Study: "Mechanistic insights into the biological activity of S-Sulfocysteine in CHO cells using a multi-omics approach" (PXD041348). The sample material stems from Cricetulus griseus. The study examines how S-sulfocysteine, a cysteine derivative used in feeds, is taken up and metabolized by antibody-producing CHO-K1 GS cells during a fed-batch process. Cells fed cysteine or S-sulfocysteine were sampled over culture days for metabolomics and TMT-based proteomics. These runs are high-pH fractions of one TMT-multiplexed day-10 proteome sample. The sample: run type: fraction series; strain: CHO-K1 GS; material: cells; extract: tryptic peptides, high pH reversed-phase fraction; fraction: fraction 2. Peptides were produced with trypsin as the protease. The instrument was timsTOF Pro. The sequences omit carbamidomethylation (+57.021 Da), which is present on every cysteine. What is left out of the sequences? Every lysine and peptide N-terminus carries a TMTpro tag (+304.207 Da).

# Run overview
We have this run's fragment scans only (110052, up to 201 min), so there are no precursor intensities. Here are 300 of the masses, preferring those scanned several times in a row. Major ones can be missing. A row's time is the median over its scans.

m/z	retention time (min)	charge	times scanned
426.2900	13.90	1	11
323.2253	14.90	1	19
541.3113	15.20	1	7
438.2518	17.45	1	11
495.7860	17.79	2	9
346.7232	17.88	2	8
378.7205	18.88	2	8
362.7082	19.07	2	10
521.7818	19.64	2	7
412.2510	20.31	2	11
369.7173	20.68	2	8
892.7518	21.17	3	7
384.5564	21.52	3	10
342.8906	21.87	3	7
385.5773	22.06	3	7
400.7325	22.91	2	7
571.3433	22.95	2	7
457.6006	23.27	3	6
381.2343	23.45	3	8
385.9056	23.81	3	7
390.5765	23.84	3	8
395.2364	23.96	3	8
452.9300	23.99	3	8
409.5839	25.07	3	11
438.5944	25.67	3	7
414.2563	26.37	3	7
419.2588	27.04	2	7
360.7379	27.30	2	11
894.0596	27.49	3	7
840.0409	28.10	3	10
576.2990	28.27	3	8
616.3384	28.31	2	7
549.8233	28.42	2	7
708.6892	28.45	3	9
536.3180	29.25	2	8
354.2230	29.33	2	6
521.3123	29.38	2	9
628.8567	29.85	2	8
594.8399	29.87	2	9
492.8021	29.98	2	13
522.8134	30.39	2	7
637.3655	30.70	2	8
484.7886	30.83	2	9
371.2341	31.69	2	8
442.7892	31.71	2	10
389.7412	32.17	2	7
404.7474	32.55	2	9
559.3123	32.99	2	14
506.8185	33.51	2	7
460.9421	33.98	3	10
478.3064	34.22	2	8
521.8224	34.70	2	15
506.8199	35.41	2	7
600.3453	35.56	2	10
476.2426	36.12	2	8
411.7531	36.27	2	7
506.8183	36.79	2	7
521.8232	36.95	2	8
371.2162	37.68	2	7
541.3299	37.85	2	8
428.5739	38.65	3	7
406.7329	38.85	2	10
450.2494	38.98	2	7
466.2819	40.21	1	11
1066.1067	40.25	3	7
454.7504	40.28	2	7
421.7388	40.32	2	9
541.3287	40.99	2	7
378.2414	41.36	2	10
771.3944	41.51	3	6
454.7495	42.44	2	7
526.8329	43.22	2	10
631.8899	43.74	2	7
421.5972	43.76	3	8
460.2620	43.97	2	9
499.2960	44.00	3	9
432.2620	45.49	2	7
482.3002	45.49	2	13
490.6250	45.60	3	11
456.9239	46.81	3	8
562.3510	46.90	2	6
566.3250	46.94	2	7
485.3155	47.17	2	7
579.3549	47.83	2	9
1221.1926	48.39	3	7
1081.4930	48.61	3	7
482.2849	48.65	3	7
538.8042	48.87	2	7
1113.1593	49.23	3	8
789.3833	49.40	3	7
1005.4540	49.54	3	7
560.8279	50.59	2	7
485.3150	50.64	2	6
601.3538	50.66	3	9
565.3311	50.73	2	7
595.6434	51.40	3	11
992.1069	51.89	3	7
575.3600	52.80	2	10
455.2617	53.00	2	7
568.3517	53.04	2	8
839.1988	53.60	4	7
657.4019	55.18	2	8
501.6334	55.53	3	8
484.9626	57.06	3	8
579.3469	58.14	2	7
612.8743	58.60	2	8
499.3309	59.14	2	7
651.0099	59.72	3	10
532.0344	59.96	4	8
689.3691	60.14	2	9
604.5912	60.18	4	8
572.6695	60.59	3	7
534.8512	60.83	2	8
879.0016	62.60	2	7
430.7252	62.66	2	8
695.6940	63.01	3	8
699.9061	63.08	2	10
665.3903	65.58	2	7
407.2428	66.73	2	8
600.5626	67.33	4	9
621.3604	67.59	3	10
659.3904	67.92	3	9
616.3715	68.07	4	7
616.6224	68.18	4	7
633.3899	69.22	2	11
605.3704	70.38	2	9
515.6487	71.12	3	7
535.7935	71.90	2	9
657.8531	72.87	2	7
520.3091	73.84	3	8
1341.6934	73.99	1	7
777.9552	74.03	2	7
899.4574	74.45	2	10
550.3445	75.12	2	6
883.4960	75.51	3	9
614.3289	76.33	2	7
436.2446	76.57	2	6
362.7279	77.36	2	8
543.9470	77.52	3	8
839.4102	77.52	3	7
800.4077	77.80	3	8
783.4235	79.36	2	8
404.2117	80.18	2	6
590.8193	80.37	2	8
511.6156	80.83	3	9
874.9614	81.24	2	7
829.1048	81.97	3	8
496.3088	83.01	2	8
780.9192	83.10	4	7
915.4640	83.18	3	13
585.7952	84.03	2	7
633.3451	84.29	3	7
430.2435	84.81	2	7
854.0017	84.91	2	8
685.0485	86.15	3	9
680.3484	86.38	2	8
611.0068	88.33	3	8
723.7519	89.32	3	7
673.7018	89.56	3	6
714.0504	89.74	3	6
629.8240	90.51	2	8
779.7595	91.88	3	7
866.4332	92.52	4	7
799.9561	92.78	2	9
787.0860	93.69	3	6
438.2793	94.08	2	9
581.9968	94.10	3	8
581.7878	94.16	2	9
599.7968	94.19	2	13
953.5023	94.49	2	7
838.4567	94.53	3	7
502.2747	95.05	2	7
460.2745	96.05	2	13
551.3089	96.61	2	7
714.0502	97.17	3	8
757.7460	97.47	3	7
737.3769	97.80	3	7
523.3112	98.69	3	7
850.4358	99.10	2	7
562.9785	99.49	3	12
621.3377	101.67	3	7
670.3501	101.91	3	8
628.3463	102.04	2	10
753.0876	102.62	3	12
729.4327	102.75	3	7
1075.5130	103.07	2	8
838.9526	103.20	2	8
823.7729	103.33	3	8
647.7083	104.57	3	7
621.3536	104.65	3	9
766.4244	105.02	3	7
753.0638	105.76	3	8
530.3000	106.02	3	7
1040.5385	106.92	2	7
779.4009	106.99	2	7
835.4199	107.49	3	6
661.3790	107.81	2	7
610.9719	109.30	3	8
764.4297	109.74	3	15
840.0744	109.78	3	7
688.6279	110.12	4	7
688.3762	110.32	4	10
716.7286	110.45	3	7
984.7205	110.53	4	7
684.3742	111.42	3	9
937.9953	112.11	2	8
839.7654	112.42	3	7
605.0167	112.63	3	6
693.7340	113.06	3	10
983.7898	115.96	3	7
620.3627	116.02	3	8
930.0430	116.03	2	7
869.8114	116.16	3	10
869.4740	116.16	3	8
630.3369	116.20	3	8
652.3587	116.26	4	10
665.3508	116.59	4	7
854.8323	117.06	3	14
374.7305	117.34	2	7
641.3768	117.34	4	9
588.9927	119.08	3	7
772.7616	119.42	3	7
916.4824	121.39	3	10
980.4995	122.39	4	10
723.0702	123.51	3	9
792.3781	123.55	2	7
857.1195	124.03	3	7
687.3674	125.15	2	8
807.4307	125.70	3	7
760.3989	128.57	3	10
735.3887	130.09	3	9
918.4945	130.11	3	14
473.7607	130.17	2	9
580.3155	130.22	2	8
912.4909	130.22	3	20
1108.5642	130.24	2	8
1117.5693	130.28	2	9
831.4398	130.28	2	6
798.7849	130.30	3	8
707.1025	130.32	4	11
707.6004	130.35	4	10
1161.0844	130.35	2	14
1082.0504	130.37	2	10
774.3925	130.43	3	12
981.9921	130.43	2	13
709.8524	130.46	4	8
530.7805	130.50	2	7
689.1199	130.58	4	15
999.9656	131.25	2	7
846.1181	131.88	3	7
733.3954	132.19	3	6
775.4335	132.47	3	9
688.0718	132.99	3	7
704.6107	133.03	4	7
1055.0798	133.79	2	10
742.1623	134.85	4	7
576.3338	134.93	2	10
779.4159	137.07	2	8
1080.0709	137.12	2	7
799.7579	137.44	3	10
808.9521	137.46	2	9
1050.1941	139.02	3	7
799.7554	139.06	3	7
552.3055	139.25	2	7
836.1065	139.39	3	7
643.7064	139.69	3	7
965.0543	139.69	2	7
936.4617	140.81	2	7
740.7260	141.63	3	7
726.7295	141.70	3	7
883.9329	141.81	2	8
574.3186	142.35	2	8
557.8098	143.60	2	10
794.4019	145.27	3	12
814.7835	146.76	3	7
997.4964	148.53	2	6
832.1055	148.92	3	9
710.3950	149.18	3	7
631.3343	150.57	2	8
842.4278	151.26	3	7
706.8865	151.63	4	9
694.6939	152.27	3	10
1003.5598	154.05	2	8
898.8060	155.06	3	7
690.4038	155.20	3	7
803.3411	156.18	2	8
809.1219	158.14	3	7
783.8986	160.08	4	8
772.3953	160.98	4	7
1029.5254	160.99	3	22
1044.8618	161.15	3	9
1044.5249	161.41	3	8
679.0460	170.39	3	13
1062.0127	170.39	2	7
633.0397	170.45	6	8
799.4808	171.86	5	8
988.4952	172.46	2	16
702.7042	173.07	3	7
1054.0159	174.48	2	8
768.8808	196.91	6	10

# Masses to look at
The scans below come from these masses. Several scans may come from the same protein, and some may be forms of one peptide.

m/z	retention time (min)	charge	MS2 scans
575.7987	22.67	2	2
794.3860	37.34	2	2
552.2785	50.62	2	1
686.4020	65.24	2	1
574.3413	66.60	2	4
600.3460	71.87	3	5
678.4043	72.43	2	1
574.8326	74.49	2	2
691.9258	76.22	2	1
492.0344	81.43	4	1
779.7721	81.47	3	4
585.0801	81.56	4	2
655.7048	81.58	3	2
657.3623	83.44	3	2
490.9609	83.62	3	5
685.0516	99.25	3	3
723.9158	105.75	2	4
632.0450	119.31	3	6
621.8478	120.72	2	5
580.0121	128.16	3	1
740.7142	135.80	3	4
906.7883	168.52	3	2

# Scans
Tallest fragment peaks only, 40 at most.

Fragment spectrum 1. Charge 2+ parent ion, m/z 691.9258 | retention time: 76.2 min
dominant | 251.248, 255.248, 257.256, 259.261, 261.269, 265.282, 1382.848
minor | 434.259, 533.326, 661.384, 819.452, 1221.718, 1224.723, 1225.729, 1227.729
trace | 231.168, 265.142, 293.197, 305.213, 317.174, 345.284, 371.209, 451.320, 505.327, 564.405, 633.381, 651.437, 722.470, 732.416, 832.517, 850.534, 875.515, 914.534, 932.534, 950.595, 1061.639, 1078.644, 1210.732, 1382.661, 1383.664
Ion assignments:
305.213  cleaved tag
434.259  b1
451.320  y1
505.327  a2
533.326  b2
564.405  y2
651.437  y3
661.384  b3
722.470  y4
732.416  b4
819.452  b5
832.517  y5-H2O
850.534  y5
914.534  b6-H2O
932.534  b6
1382.848  p
Call: EVQASLK
Confidence: 90%
From: Cytoskeleton-associated protein 4 isoform X2 (Ckap4, A0A9J7F639)

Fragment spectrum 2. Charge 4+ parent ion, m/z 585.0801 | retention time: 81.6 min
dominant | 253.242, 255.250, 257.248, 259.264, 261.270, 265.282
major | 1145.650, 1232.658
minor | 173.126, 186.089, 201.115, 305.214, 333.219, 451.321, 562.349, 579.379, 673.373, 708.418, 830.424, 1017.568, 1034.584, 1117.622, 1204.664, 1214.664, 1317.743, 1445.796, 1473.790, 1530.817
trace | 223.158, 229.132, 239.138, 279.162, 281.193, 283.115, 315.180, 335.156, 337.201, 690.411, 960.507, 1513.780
Ion assignments:
305.214  cleaved tag
451.321  y1
562.349  y2-NH3
579.379  y2
673.373  b9²⁺
690.411  y3-H2O
708.418  y3
830.424  b4-NH3
1017.568  b6
1204.664  a8
1232.658  b8
1445.796  a10
1473.790  b10
1513.780  b11-NH3
1530.817  b11
Call: QREELGQSLQGVEQK
Confidence: 99%
From: Cytoskeleton-associated protein 4 isoform X2 (Ckap4, A0A9J7F639)

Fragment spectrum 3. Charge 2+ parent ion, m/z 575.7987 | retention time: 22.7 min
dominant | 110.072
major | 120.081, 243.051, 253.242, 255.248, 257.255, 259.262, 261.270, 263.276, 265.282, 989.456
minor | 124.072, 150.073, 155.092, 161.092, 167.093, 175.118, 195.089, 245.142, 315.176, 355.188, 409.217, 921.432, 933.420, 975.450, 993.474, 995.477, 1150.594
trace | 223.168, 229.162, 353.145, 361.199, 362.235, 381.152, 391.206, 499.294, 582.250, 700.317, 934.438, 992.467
Ion assignments:
110.072  immonium H
120.081  immonium F
175.118  y1
362.235  b1
381.152  internal HQD
391.206  y3-H2O
409.217  y3
499.294  b2
1150.594  p
Call: GHQDFSR
Confidence: 90%
From: Cytoskeleton-associated protein 4 isoform X2 (Ckap4, A0A9J7F639)

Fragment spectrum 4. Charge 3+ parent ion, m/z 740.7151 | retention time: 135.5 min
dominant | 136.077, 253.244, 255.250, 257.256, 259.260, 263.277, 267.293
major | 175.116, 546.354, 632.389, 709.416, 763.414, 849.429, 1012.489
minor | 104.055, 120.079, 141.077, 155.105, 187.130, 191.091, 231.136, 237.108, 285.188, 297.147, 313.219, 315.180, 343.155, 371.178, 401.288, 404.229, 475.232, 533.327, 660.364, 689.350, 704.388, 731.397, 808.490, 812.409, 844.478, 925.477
Ion assignments:
104.055  immonium M
136.077  immonium Y
175.116  y1
315.180  y3-H2O
404.229  y4
546.354  b2
709.416  b3
808.490  b4
849.429  y8
1012.489  y9
Call: LQYVEDGVYSMQVASAR
Confidence: 90%
From: Cytoskeleton-associated protein 4 isoform X2 (Ckap4, A0A9J7F639)

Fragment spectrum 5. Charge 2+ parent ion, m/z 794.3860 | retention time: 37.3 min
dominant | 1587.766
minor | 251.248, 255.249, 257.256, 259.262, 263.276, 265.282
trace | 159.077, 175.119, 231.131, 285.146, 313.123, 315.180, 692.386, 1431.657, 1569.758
Ion assignments:
175.119  y1
692.386  b5
1587.766  p
Call: SSAAAAASSASCSR
Confidence: 60%
From: Cytoskeleton-associated protein 4 isoform X2 (Ckap4, A0A9J7F639), if the peptide is right

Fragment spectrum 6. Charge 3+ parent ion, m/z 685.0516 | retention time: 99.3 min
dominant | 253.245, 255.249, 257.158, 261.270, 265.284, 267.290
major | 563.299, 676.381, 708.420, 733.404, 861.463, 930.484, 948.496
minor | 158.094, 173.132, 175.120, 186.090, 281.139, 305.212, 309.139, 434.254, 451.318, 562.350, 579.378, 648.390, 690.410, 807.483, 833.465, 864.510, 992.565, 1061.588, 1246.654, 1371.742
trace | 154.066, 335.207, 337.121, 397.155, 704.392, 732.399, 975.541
Relative to scan 2, this peptide measures about 284.16 Da lighter. Shared peaks include scan 2's y1, y2 and y3. Moved by the same mass: that scan's b6 to 733.404 (b4 here), b8 to 948.496 (b6 here), b11 to 1246.654 (b9 here).
Ion assignments:
305.212  cleaved tag
434.254  b1
451.318  y1
562.350  y2-NH3
563.299  b2
579.378  y2
648.390  a3
676.381  b3
690.410  y3-H2O
708.420  y3
733.404  b4
807.483  y4
833.465  a5
861.463  b5
864.510  y5
930.484  b6-H2O
948.496  b6
975.541  y6-NH3
992.565  y6
1061.588  b7
1246.654  b9
Call: EELGQSLQGVEQK
Confidence: 99%
From: Cytoskeleton-associated protein 4 isoform X2 (Ckap4, A0A9J7F639)

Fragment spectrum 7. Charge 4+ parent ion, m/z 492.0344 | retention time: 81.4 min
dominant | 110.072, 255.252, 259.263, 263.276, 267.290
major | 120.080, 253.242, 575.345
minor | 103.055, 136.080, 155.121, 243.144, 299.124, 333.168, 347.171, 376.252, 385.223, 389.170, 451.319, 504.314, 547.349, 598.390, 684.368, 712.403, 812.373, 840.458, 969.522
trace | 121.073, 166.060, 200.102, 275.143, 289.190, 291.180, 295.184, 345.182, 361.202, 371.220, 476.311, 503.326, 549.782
Ion assignments:
110.072  immonium H
120.080  immonium F
291.180  y2-NH3²⁺
376.252  b1
385.223  b5²⁺
451.319  y1
476.311  a2
504.314  b2
547.349  a3
549.782  b8²⁺
575.345  b3
598.390  y2
684.368  b11²⁺
712.403  b4
840.458  b6
969.522  b7
Call: AQAHGAEEAVVFK
Confidence: 99%
From: Cytoskeleton-associated protein 4 isoform X2 (Ckap4, A0A9J7F639)

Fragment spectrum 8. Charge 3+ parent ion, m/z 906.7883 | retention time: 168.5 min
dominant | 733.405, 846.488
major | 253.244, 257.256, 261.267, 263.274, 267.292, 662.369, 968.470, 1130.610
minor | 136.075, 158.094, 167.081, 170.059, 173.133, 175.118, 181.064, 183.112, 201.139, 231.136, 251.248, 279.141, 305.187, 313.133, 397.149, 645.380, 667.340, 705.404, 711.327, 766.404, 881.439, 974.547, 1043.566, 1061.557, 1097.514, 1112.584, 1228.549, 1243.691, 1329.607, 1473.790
Ion assignments:
136.075  immonium Y
158.094  y1-NH3
175.118  y1
662.369  b3
667.340  y5
733.405  b4
766.404  y6
846.488  b5
881.439  y7
968.470  y8
974.547  b6
1043.566  b7-H2O
1097.514  y9
1130.610  b8-H2O
1228.549  y10
1243.691  b9-H2O
1329.607  y11
1473.790  b11-NH3
Call: DIEALQSSLQTMESDVYTEVR
Confidence: 99%
From: Cytoskeleton-associated protein 4 isoform X2 (Ckap4, A0A9J7F639)

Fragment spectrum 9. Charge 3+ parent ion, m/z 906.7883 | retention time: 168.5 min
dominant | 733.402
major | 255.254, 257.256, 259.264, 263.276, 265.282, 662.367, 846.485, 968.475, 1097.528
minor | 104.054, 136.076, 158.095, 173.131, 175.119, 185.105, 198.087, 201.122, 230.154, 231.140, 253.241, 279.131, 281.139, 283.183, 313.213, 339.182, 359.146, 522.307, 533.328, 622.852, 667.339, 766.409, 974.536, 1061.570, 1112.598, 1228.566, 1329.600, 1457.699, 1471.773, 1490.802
The same precursor as scan 8 and at about the same time. Recurring here: that scan's b6, y1, y5, y6, y8, y9, y10 and y11.
Ion assignments:
104.054  immonium M
136.076  immonium Y
158.095  y1-NH3
175.119  y1
201.122  internal SL
533.328  b2
662.367  b3
667.339  y5
733.402  b4
766.409  y6
846.485  b5
968.475  y8
974.536  b6
1061.570  b7
1097.528  y9
1228.566  y10
1329.600  y11
1490.802  b11
Call: DIEALQSSLQTMESDVYTEVR
Confidence: 99%
From: Cytoskeleton-associated protein 4 isoform X2 (Ckap4, A0A9J7F639)

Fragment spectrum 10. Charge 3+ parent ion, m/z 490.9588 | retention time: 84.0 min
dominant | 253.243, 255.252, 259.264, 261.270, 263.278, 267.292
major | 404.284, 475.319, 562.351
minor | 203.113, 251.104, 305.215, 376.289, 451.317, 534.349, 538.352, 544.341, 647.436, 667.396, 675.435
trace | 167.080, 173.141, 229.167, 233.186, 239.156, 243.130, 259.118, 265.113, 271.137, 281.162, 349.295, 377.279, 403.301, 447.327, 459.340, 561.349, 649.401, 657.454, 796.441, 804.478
Ion assignments:
305.215  cleaved tag
376.289  a1
404.284  b1
447.327  a2
451.317  y1
475.319  b2
538.352  y2
544.341  b3-H2O
562.351  b3
647.436  a4
667.396  y3
675.435  b4
796.441  y4
804.478  b5
Call: VASLEESK
Confidence: 99%
From: Cytoskeleton-associated protein 4 isoform X2 (Ckap4, A0A9J7F639)

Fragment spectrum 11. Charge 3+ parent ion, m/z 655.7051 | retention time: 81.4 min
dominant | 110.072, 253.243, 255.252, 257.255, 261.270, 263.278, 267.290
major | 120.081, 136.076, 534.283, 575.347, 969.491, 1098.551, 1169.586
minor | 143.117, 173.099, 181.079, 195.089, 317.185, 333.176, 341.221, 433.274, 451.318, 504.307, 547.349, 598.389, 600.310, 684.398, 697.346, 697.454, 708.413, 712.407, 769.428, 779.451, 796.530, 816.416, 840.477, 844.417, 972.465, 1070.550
The same neutral mass as scan 7, in a different charge state and at about the same time. Recurring here: that scan's b2, b3, b4, b6, y1 and y2.
Ion assignments:
110.072  immonium H
120.081  immonium F
451.318  y1
504.307  b2
547.349  a3
575.347  b3
598.389  y2
697.454  y3
712.407  b4
769.428  b5
796.530  y4
840.477  b6
969.491  b7
1070.550  a8
1098.551  b8
1169.586  b9
Call: AQAHGAEEAVVFK
Confidence: 99%
From: Cytoskeleton-associated protein 4 isoform X2 (Ckap4, A0A9J7F639)

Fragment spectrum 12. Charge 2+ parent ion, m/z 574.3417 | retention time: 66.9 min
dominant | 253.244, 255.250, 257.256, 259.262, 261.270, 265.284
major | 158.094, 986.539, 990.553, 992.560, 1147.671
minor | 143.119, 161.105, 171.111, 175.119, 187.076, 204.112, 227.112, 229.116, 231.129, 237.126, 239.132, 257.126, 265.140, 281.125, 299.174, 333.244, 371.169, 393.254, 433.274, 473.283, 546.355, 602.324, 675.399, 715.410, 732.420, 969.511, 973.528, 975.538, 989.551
Ion assignments:
158.094  y1-NH3
175.119  y1
433.274  b1
473.283  y5
546.355  b2
602.324  y6
675.399  b3
715.410  y7
732.420  b4
1147.671  p
Call: QIEGLGAR
Confidence: 90%
From: Cytoskeleton-associated protein 4 isoform X2 (Ckap4, A0A9J7F639)

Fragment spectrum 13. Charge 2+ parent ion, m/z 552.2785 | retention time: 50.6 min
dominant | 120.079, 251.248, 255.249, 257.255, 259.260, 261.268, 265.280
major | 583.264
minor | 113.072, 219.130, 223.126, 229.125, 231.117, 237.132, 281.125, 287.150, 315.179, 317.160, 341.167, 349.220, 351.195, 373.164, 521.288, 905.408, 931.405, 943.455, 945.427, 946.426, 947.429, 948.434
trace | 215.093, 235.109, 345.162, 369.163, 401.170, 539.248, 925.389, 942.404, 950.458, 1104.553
Ion assignments:
120.079  immonium F
315.179  y3-CH4SO
521.288  b2
583.264  y5
Call: ESFGGM(ox)R
Confidence: 60%
From: Cleavage and polyadenylation specificity factor subunit 1 (Cpsf1, A0A9J7FLW4), if the peptide is right

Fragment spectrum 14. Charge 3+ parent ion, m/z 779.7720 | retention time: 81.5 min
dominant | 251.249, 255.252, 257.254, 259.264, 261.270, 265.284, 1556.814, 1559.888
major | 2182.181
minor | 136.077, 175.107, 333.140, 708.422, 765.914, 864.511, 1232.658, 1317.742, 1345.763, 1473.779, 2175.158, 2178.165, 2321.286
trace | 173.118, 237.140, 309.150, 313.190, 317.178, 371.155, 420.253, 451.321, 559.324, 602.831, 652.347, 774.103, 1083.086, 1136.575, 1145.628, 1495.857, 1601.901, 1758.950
The same neutral mass as scan 2, in a different charge state and at about the same time. Recurring here: that scan's b8, y1 and y3.
Ion assignments:
451.321  y1
708.422  y3
765.914  b11²⁺
774.103  p-NH3³⁺
864.511  y5
1145.628  b7
1232.658  b8
1601.901  y12-H2O
1758.950  b13
Call: QREELGQSLQGVEQK
Confidence: 90%
From: Cytoskeleton-associated protein 4 isoform X2 (Ckap4, A0A9J7F639)

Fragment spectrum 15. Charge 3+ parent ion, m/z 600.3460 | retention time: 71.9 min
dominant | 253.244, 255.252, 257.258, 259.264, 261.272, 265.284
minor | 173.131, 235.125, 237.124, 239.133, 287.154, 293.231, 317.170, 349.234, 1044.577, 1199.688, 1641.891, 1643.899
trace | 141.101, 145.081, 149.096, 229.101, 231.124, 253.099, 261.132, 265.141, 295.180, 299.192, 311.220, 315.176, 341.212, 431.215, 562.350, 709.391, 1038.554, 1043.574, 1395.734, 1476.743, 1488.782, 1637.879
Ion assignments:
562.350  b3
1395.734  y10
Call: VASLEESKGDR
Confidence: 60%
From: Cytoskeleton-associated protein 4 isoform X2 (Ckap4, A0A9J7F639), if the peptide is right

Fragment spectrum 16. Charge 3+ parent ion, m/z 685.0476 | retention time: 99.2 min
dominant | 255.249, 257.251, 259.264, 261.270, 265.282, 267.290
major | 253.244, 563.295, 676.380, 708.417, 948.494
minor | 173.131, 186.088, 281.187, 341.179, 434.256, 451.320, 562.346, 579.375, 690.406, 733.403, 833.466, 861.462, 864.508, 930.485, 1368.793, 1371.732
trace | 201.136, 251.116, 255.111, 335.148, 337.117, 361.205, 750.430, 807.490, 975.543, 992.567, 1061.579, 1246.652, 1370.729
Same precursor as scan 6 and at about the same time. Shared peaks include scan 6's b7, b9, y1, y2, y3, y4, y5 and y6.
Ion assignments:
434.256  b1
451.320  y1
562.346  y2-NH3
563.295  b2
579.375  y2
676.380  b3
690.406  y3-H2O
708.417  y3
733.403  b4
807.490  y4
833.466  a5
861.462  b5
864.508  y5
930.485  b6-H2O
948.494  b6
975.543  y6-NH3
992.567  y6
1061.579  b7
1246.652  b9
Call: EELGQSLQGVEQK
Confidence: 99%
From: Cytoskeleton-associated protein 4 isoform X2 (Ckap4, A0A9J7F639)

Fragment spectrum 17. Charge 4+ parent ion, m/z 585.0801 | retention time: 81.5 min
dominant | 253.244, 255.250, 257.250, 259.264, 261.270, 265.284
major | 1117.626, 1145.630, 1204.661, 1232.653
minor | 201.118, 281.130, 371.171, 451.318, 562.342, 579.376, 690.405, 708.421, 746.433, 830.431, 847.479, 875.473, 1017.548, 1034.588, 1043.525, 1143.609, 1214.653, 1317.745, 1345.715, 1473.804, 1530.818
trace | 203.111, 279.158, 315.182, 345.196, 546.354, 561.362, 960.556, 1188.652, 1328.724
Same precursor as scan 2 and at about the same time. Recurring here: scan 2's b6, b8, b10, b11, y1, y2 and y3.
Ion assignments:
451.318  y1
562.342  y2-NH3
579.376  y2
690.405  y3-H2O
708.421  y3
830.431  b4-NH3
847.479  y5-NH3
960.556  b5
1017.548  b6
1117.626  a7
1145.630  b7
1204.661  a8
1214.653  b8-H2O
1232.653  b8
1317.745  a9
1328.724  b9-NH3
1345.715  b9
1473.804  b10
1530.818  b11
Call: QREELGQSLQGVEQK
Confidence: 99%
From: Cytoskeleton-associated protein 4 isoform X2 (Ckap4, A0A9J7F639)

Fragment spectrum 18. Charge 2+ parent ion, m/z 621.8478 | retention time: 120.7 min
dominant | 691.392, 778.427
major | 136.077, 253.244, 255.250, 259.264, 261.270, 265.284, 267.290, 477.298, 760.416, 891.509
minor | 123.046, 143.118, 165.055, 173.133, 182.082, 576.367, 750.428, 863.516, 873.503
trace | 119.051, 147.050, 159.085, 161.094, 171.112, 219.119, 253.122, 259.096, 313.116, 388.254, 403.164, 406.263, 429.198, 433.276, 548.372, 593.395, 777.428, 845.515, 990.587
Ion assignments:
136.077  immonium Y
143.118  internal AV-CO
171.112  internal AV
182.082  y1
253.122  y2
406.263  b1
477.298  b2
548.372  a3
576.367  b3
691.392  b4
750.428  a5
760.416  b5-H2O
778.427  b5
863.516  a6
873.503  b6-H2O
891.509  b6
990.587  b7
Call: TAVDSLVAY
Confidence: 99%
From: Cytoskeleton-associated protein 4 isoform X2 (Ckap4, A0A9J7F639)

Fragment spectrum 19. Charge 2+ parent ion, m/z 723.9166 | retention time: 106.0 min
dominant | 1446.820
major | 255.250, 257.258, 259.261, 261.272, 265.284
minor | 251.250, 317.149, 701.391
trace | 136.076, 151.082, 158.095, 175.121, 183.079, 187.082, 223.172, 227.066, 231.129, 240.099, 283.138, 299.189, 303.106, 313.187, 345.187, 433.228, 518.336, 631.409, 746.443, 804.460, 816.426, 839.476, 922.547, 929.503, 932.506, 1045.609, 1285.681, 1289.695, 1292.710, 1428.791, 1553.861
Ion assignments:
158.095  y1-NH3
175.121  y1
518.336  b2
631.409  b3
701.391  y6
746.443  b4
816.426  y7
929.503  y8
932.506  b6
1045.609  b7
Call: NVLDGELLNR
Confidence: 90%
From: Cleavage and polyadenylation specificity factor subunit 1 (Cpsf1, A0A9J7FLW4)

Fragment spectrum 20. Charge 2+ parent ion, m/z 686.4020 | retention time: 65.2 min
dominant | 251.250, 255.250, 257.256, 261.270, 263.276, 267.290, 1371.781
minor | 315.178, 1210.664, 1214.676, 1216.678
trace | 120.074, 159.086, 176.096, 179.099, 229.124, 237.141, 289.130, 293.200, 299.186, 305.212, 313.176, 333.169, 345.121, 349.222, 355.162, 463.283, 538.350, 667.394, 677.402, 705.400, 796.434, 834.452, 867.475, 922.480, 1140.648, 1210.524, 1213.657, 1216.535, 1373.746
Relative to scan 10, this peptide measures about 99.07 Da lighter. Recurring here: that scan's y2, y3 and y4. Moved by the same mass: that scan's b3 to 463.283 (b2 here).
Ion assignments:
305.212  cleaved tag
463.283  b2
538.350  y2
667.394  y3
677.402  p-H2O²⁺
796.434  y4
834.452  b5
Call: ASLEESK
Confidence: 60%
From: Cytoskeleton-associated protein 4 isoform X2 (Ckap4, A0A9J7F639), if the peptide is right

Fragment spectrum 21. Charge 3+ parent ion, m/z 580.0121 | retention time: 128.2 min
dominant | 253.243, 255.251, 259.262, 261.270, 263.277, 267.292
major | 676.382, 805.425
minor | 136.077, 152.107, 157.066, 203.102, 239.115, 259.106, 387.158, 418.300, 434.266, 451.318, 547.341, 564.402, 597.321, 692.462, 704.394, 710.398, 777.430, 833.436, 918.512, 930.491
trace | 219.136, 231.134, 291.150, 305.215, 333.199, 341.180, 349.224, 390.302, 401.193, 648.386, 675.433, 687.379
Ion assignments:
305.215  cleaved tag
390.302  a1
418.300  b1
451.318  y1
547.341  b2
564.402  y2
648.386  a3
675.433  y3-NH3
676.382  b3
692.462  y3
777.430  a4
805.425  b4
918.512  b5
Call: LEEELQQLK
Confidence: 99%
From: Cytoskeleton-associated protein 4 isoform X2 (Ckap4, A0A9J7F639)

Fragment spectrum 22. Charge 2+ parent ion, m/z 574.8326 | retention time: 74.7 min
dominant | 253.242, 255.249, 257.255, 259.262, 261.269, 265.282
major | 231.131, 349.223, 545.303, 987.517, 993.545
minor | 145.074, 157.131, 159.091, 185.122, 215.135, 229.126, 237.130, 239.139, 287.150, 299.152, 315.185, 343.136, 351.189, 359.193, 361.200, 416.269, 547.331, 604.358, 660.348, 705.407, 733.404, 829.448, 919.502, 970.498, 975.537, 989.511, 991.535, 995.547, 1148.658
Ion assignments:
416.269  y3
545.303  y4
604.358  b3
705.407  a4
733.404  b4
1148.658  p
Call: ALDELQR
Confidence: 80%
From: Cytoskeleton-associated protein 4 isoform X2 (Ckap4, A0A9J7F639), if the peptide is right

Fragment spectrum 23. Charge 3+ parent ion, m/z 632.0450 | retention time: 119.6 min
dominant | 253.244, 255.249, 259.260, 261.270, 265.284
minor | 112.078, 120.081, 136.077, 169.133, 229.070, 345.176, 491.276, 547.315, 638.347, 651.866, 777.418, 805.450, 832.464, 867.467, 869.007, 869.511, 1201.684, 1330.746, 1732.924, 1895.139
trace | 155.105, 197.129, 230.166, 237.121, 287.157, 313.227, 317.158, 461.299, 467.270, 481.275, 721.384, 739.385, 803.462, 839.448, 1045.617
Ion assignments:
481.275  b5²⁺
651.866  y8-H2O²⁺
1045.617  y6-NH3
1330.746  b8
Call: RLEEELQQLK
Confidence: 55%
Not ruled out: QLEEKDRVIR, probability 15%
More than one sequence is compatible with the scan.
From: Cytoskeleton-associated protein 4 isoform X2 (Ckap4, A0A9J7F639), if the peptide is right

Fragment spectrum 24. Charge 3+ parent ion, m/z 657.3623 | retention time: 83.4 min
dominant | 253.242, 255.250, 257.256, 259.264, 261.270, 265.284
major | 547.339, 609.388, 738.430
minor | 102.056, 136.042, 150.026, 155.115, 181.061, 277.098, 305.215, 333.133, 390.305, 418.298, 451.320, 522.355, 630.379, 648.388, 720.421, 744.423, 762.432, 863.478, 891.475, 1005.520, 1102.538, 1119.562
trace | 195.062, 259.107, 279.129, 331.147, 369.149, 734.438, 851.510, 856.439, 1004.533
Ion assignments:
102.056  immonium E
305.215  cleaved tag
390.305  a1
418.298  b1
451.320  y1
522.355  y2
547.339  b2
609.388  y3
630.379  b3-H2O
648.388  b3
720.421  y4-H2O
734.438  a4
738.430  y4
744.423  b4-H2O
762.432  b4
851.510  y5
863.478  a5
891.475  b5
1005.520  b6
1102.538  b7-NH3
1119.562  b7
Call: IETNENNLESAK
Confidence: 99%
From: Cytoskeleton-associated protein 4 isoform X2 (Ckap4, A0A9J7F639)

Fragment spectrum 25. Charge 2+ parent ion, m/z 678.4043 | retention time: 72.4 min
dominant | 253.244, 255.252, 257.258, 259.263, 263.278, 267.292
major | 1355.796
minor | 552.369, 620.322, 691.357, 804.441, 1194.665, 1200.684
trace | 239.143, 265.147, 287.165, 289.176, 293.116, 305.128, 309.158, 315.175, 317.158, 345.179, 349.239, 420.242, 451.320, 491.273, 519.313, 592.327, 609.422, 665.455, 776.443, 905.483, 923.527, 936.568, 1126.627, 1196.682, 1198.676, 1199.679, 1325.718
Ion assignments:
420.242  b1
451.320  y1
491.273  b2
552.369  y2
592.327  a3
620.322  b3
665.455  y3
691.357  b4
776.443  a5
804.441  b5
905.483  b6
936.568  y6
1355.796  p
Call: DAEALTK
Confidence: 90%
From: Cleavage and polyadenylation specificity factor subunit 1 (Cpsf1, A0A9J7FLW4)

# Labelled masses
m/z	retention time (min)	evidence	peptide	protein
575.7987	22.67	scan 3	GHQDFSR	Ckap4
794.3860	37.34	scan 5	SSAAAAASSASCSR (uncertain)	Ckap4, if the peptide is right
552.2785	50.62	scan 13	ESFGGM(ox)R (uncertain)	Cpsf1, if the peptide is right
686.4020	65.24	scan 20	ASLEESK (uncertain)	Ckap4, if the peptide is right
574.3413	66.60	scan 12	QIEGLGAR	Ckap4
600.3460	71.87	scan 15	VASLEESKGDR (uncertain)	Ckap4, if the peptide is right
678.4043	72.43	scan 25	DAEALTK	Cpsf1
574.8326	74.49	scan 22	ALDELQR (uncertain)	Ckap4, if the peptide is right
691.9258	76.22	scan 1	EVQASLK	Ckap4
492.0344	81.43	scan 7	AQAHGAEEAVVFK	Ckap4
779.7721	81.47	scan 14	QREELGQSLQGVEQK	Ckap4
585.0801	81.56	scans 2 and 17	QREELGQSLQGVEQK	Ckap4
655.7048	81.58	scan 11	AQAHGAEEAVVFK	Ckap4
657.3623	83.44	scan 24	IETNENNLESAK	Ckap4
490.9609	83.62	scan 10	VASLEESK	Ckap4
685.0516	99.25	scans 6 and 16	EELGQSLQGVEQK	Ckap4
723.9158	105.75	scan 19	NVLDGELLNR	Cpsf1
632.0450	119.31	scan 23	RLEEELQQLK (uncertain)	Ckap4, if the peptide is right
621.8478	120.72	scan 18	TAVDSLVAY	Ckap4
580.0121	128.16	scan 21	LEEELQQLK	Ckap4
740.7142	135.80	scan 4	LQYVEDGVYSMQVASAR	Ckap4
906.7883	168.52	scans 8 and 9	DIEALQSSLQTMESDVYTEVR	Ckap4

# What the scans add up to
- Scans 1, 2, 3, 4, 6, 7, 8, 9, 10, 11, 12, 14, 16, 17, 18, 21 and 24: 12 peptides of Cytoskeleton-associated protein 4 isoform X2 (Ckap4, A0A9J7F639). These scans cover residues 119-140, 252-259, 275-281, 286-306, 353-374, 385-409, 526-534 and 538-549 of its 573 residues. Scans 5, 15, 20, 22 and 23 may belong here too.
- Scans 19 and 25: 2 peptides of Cleavage and polyadenylation specificity factor subunit 1 (Cpsf1, A0A9J7FLW4). These scans cover residues 46-52 and 1395-1404 of its 1449 residues. Scan 13 may belong here too.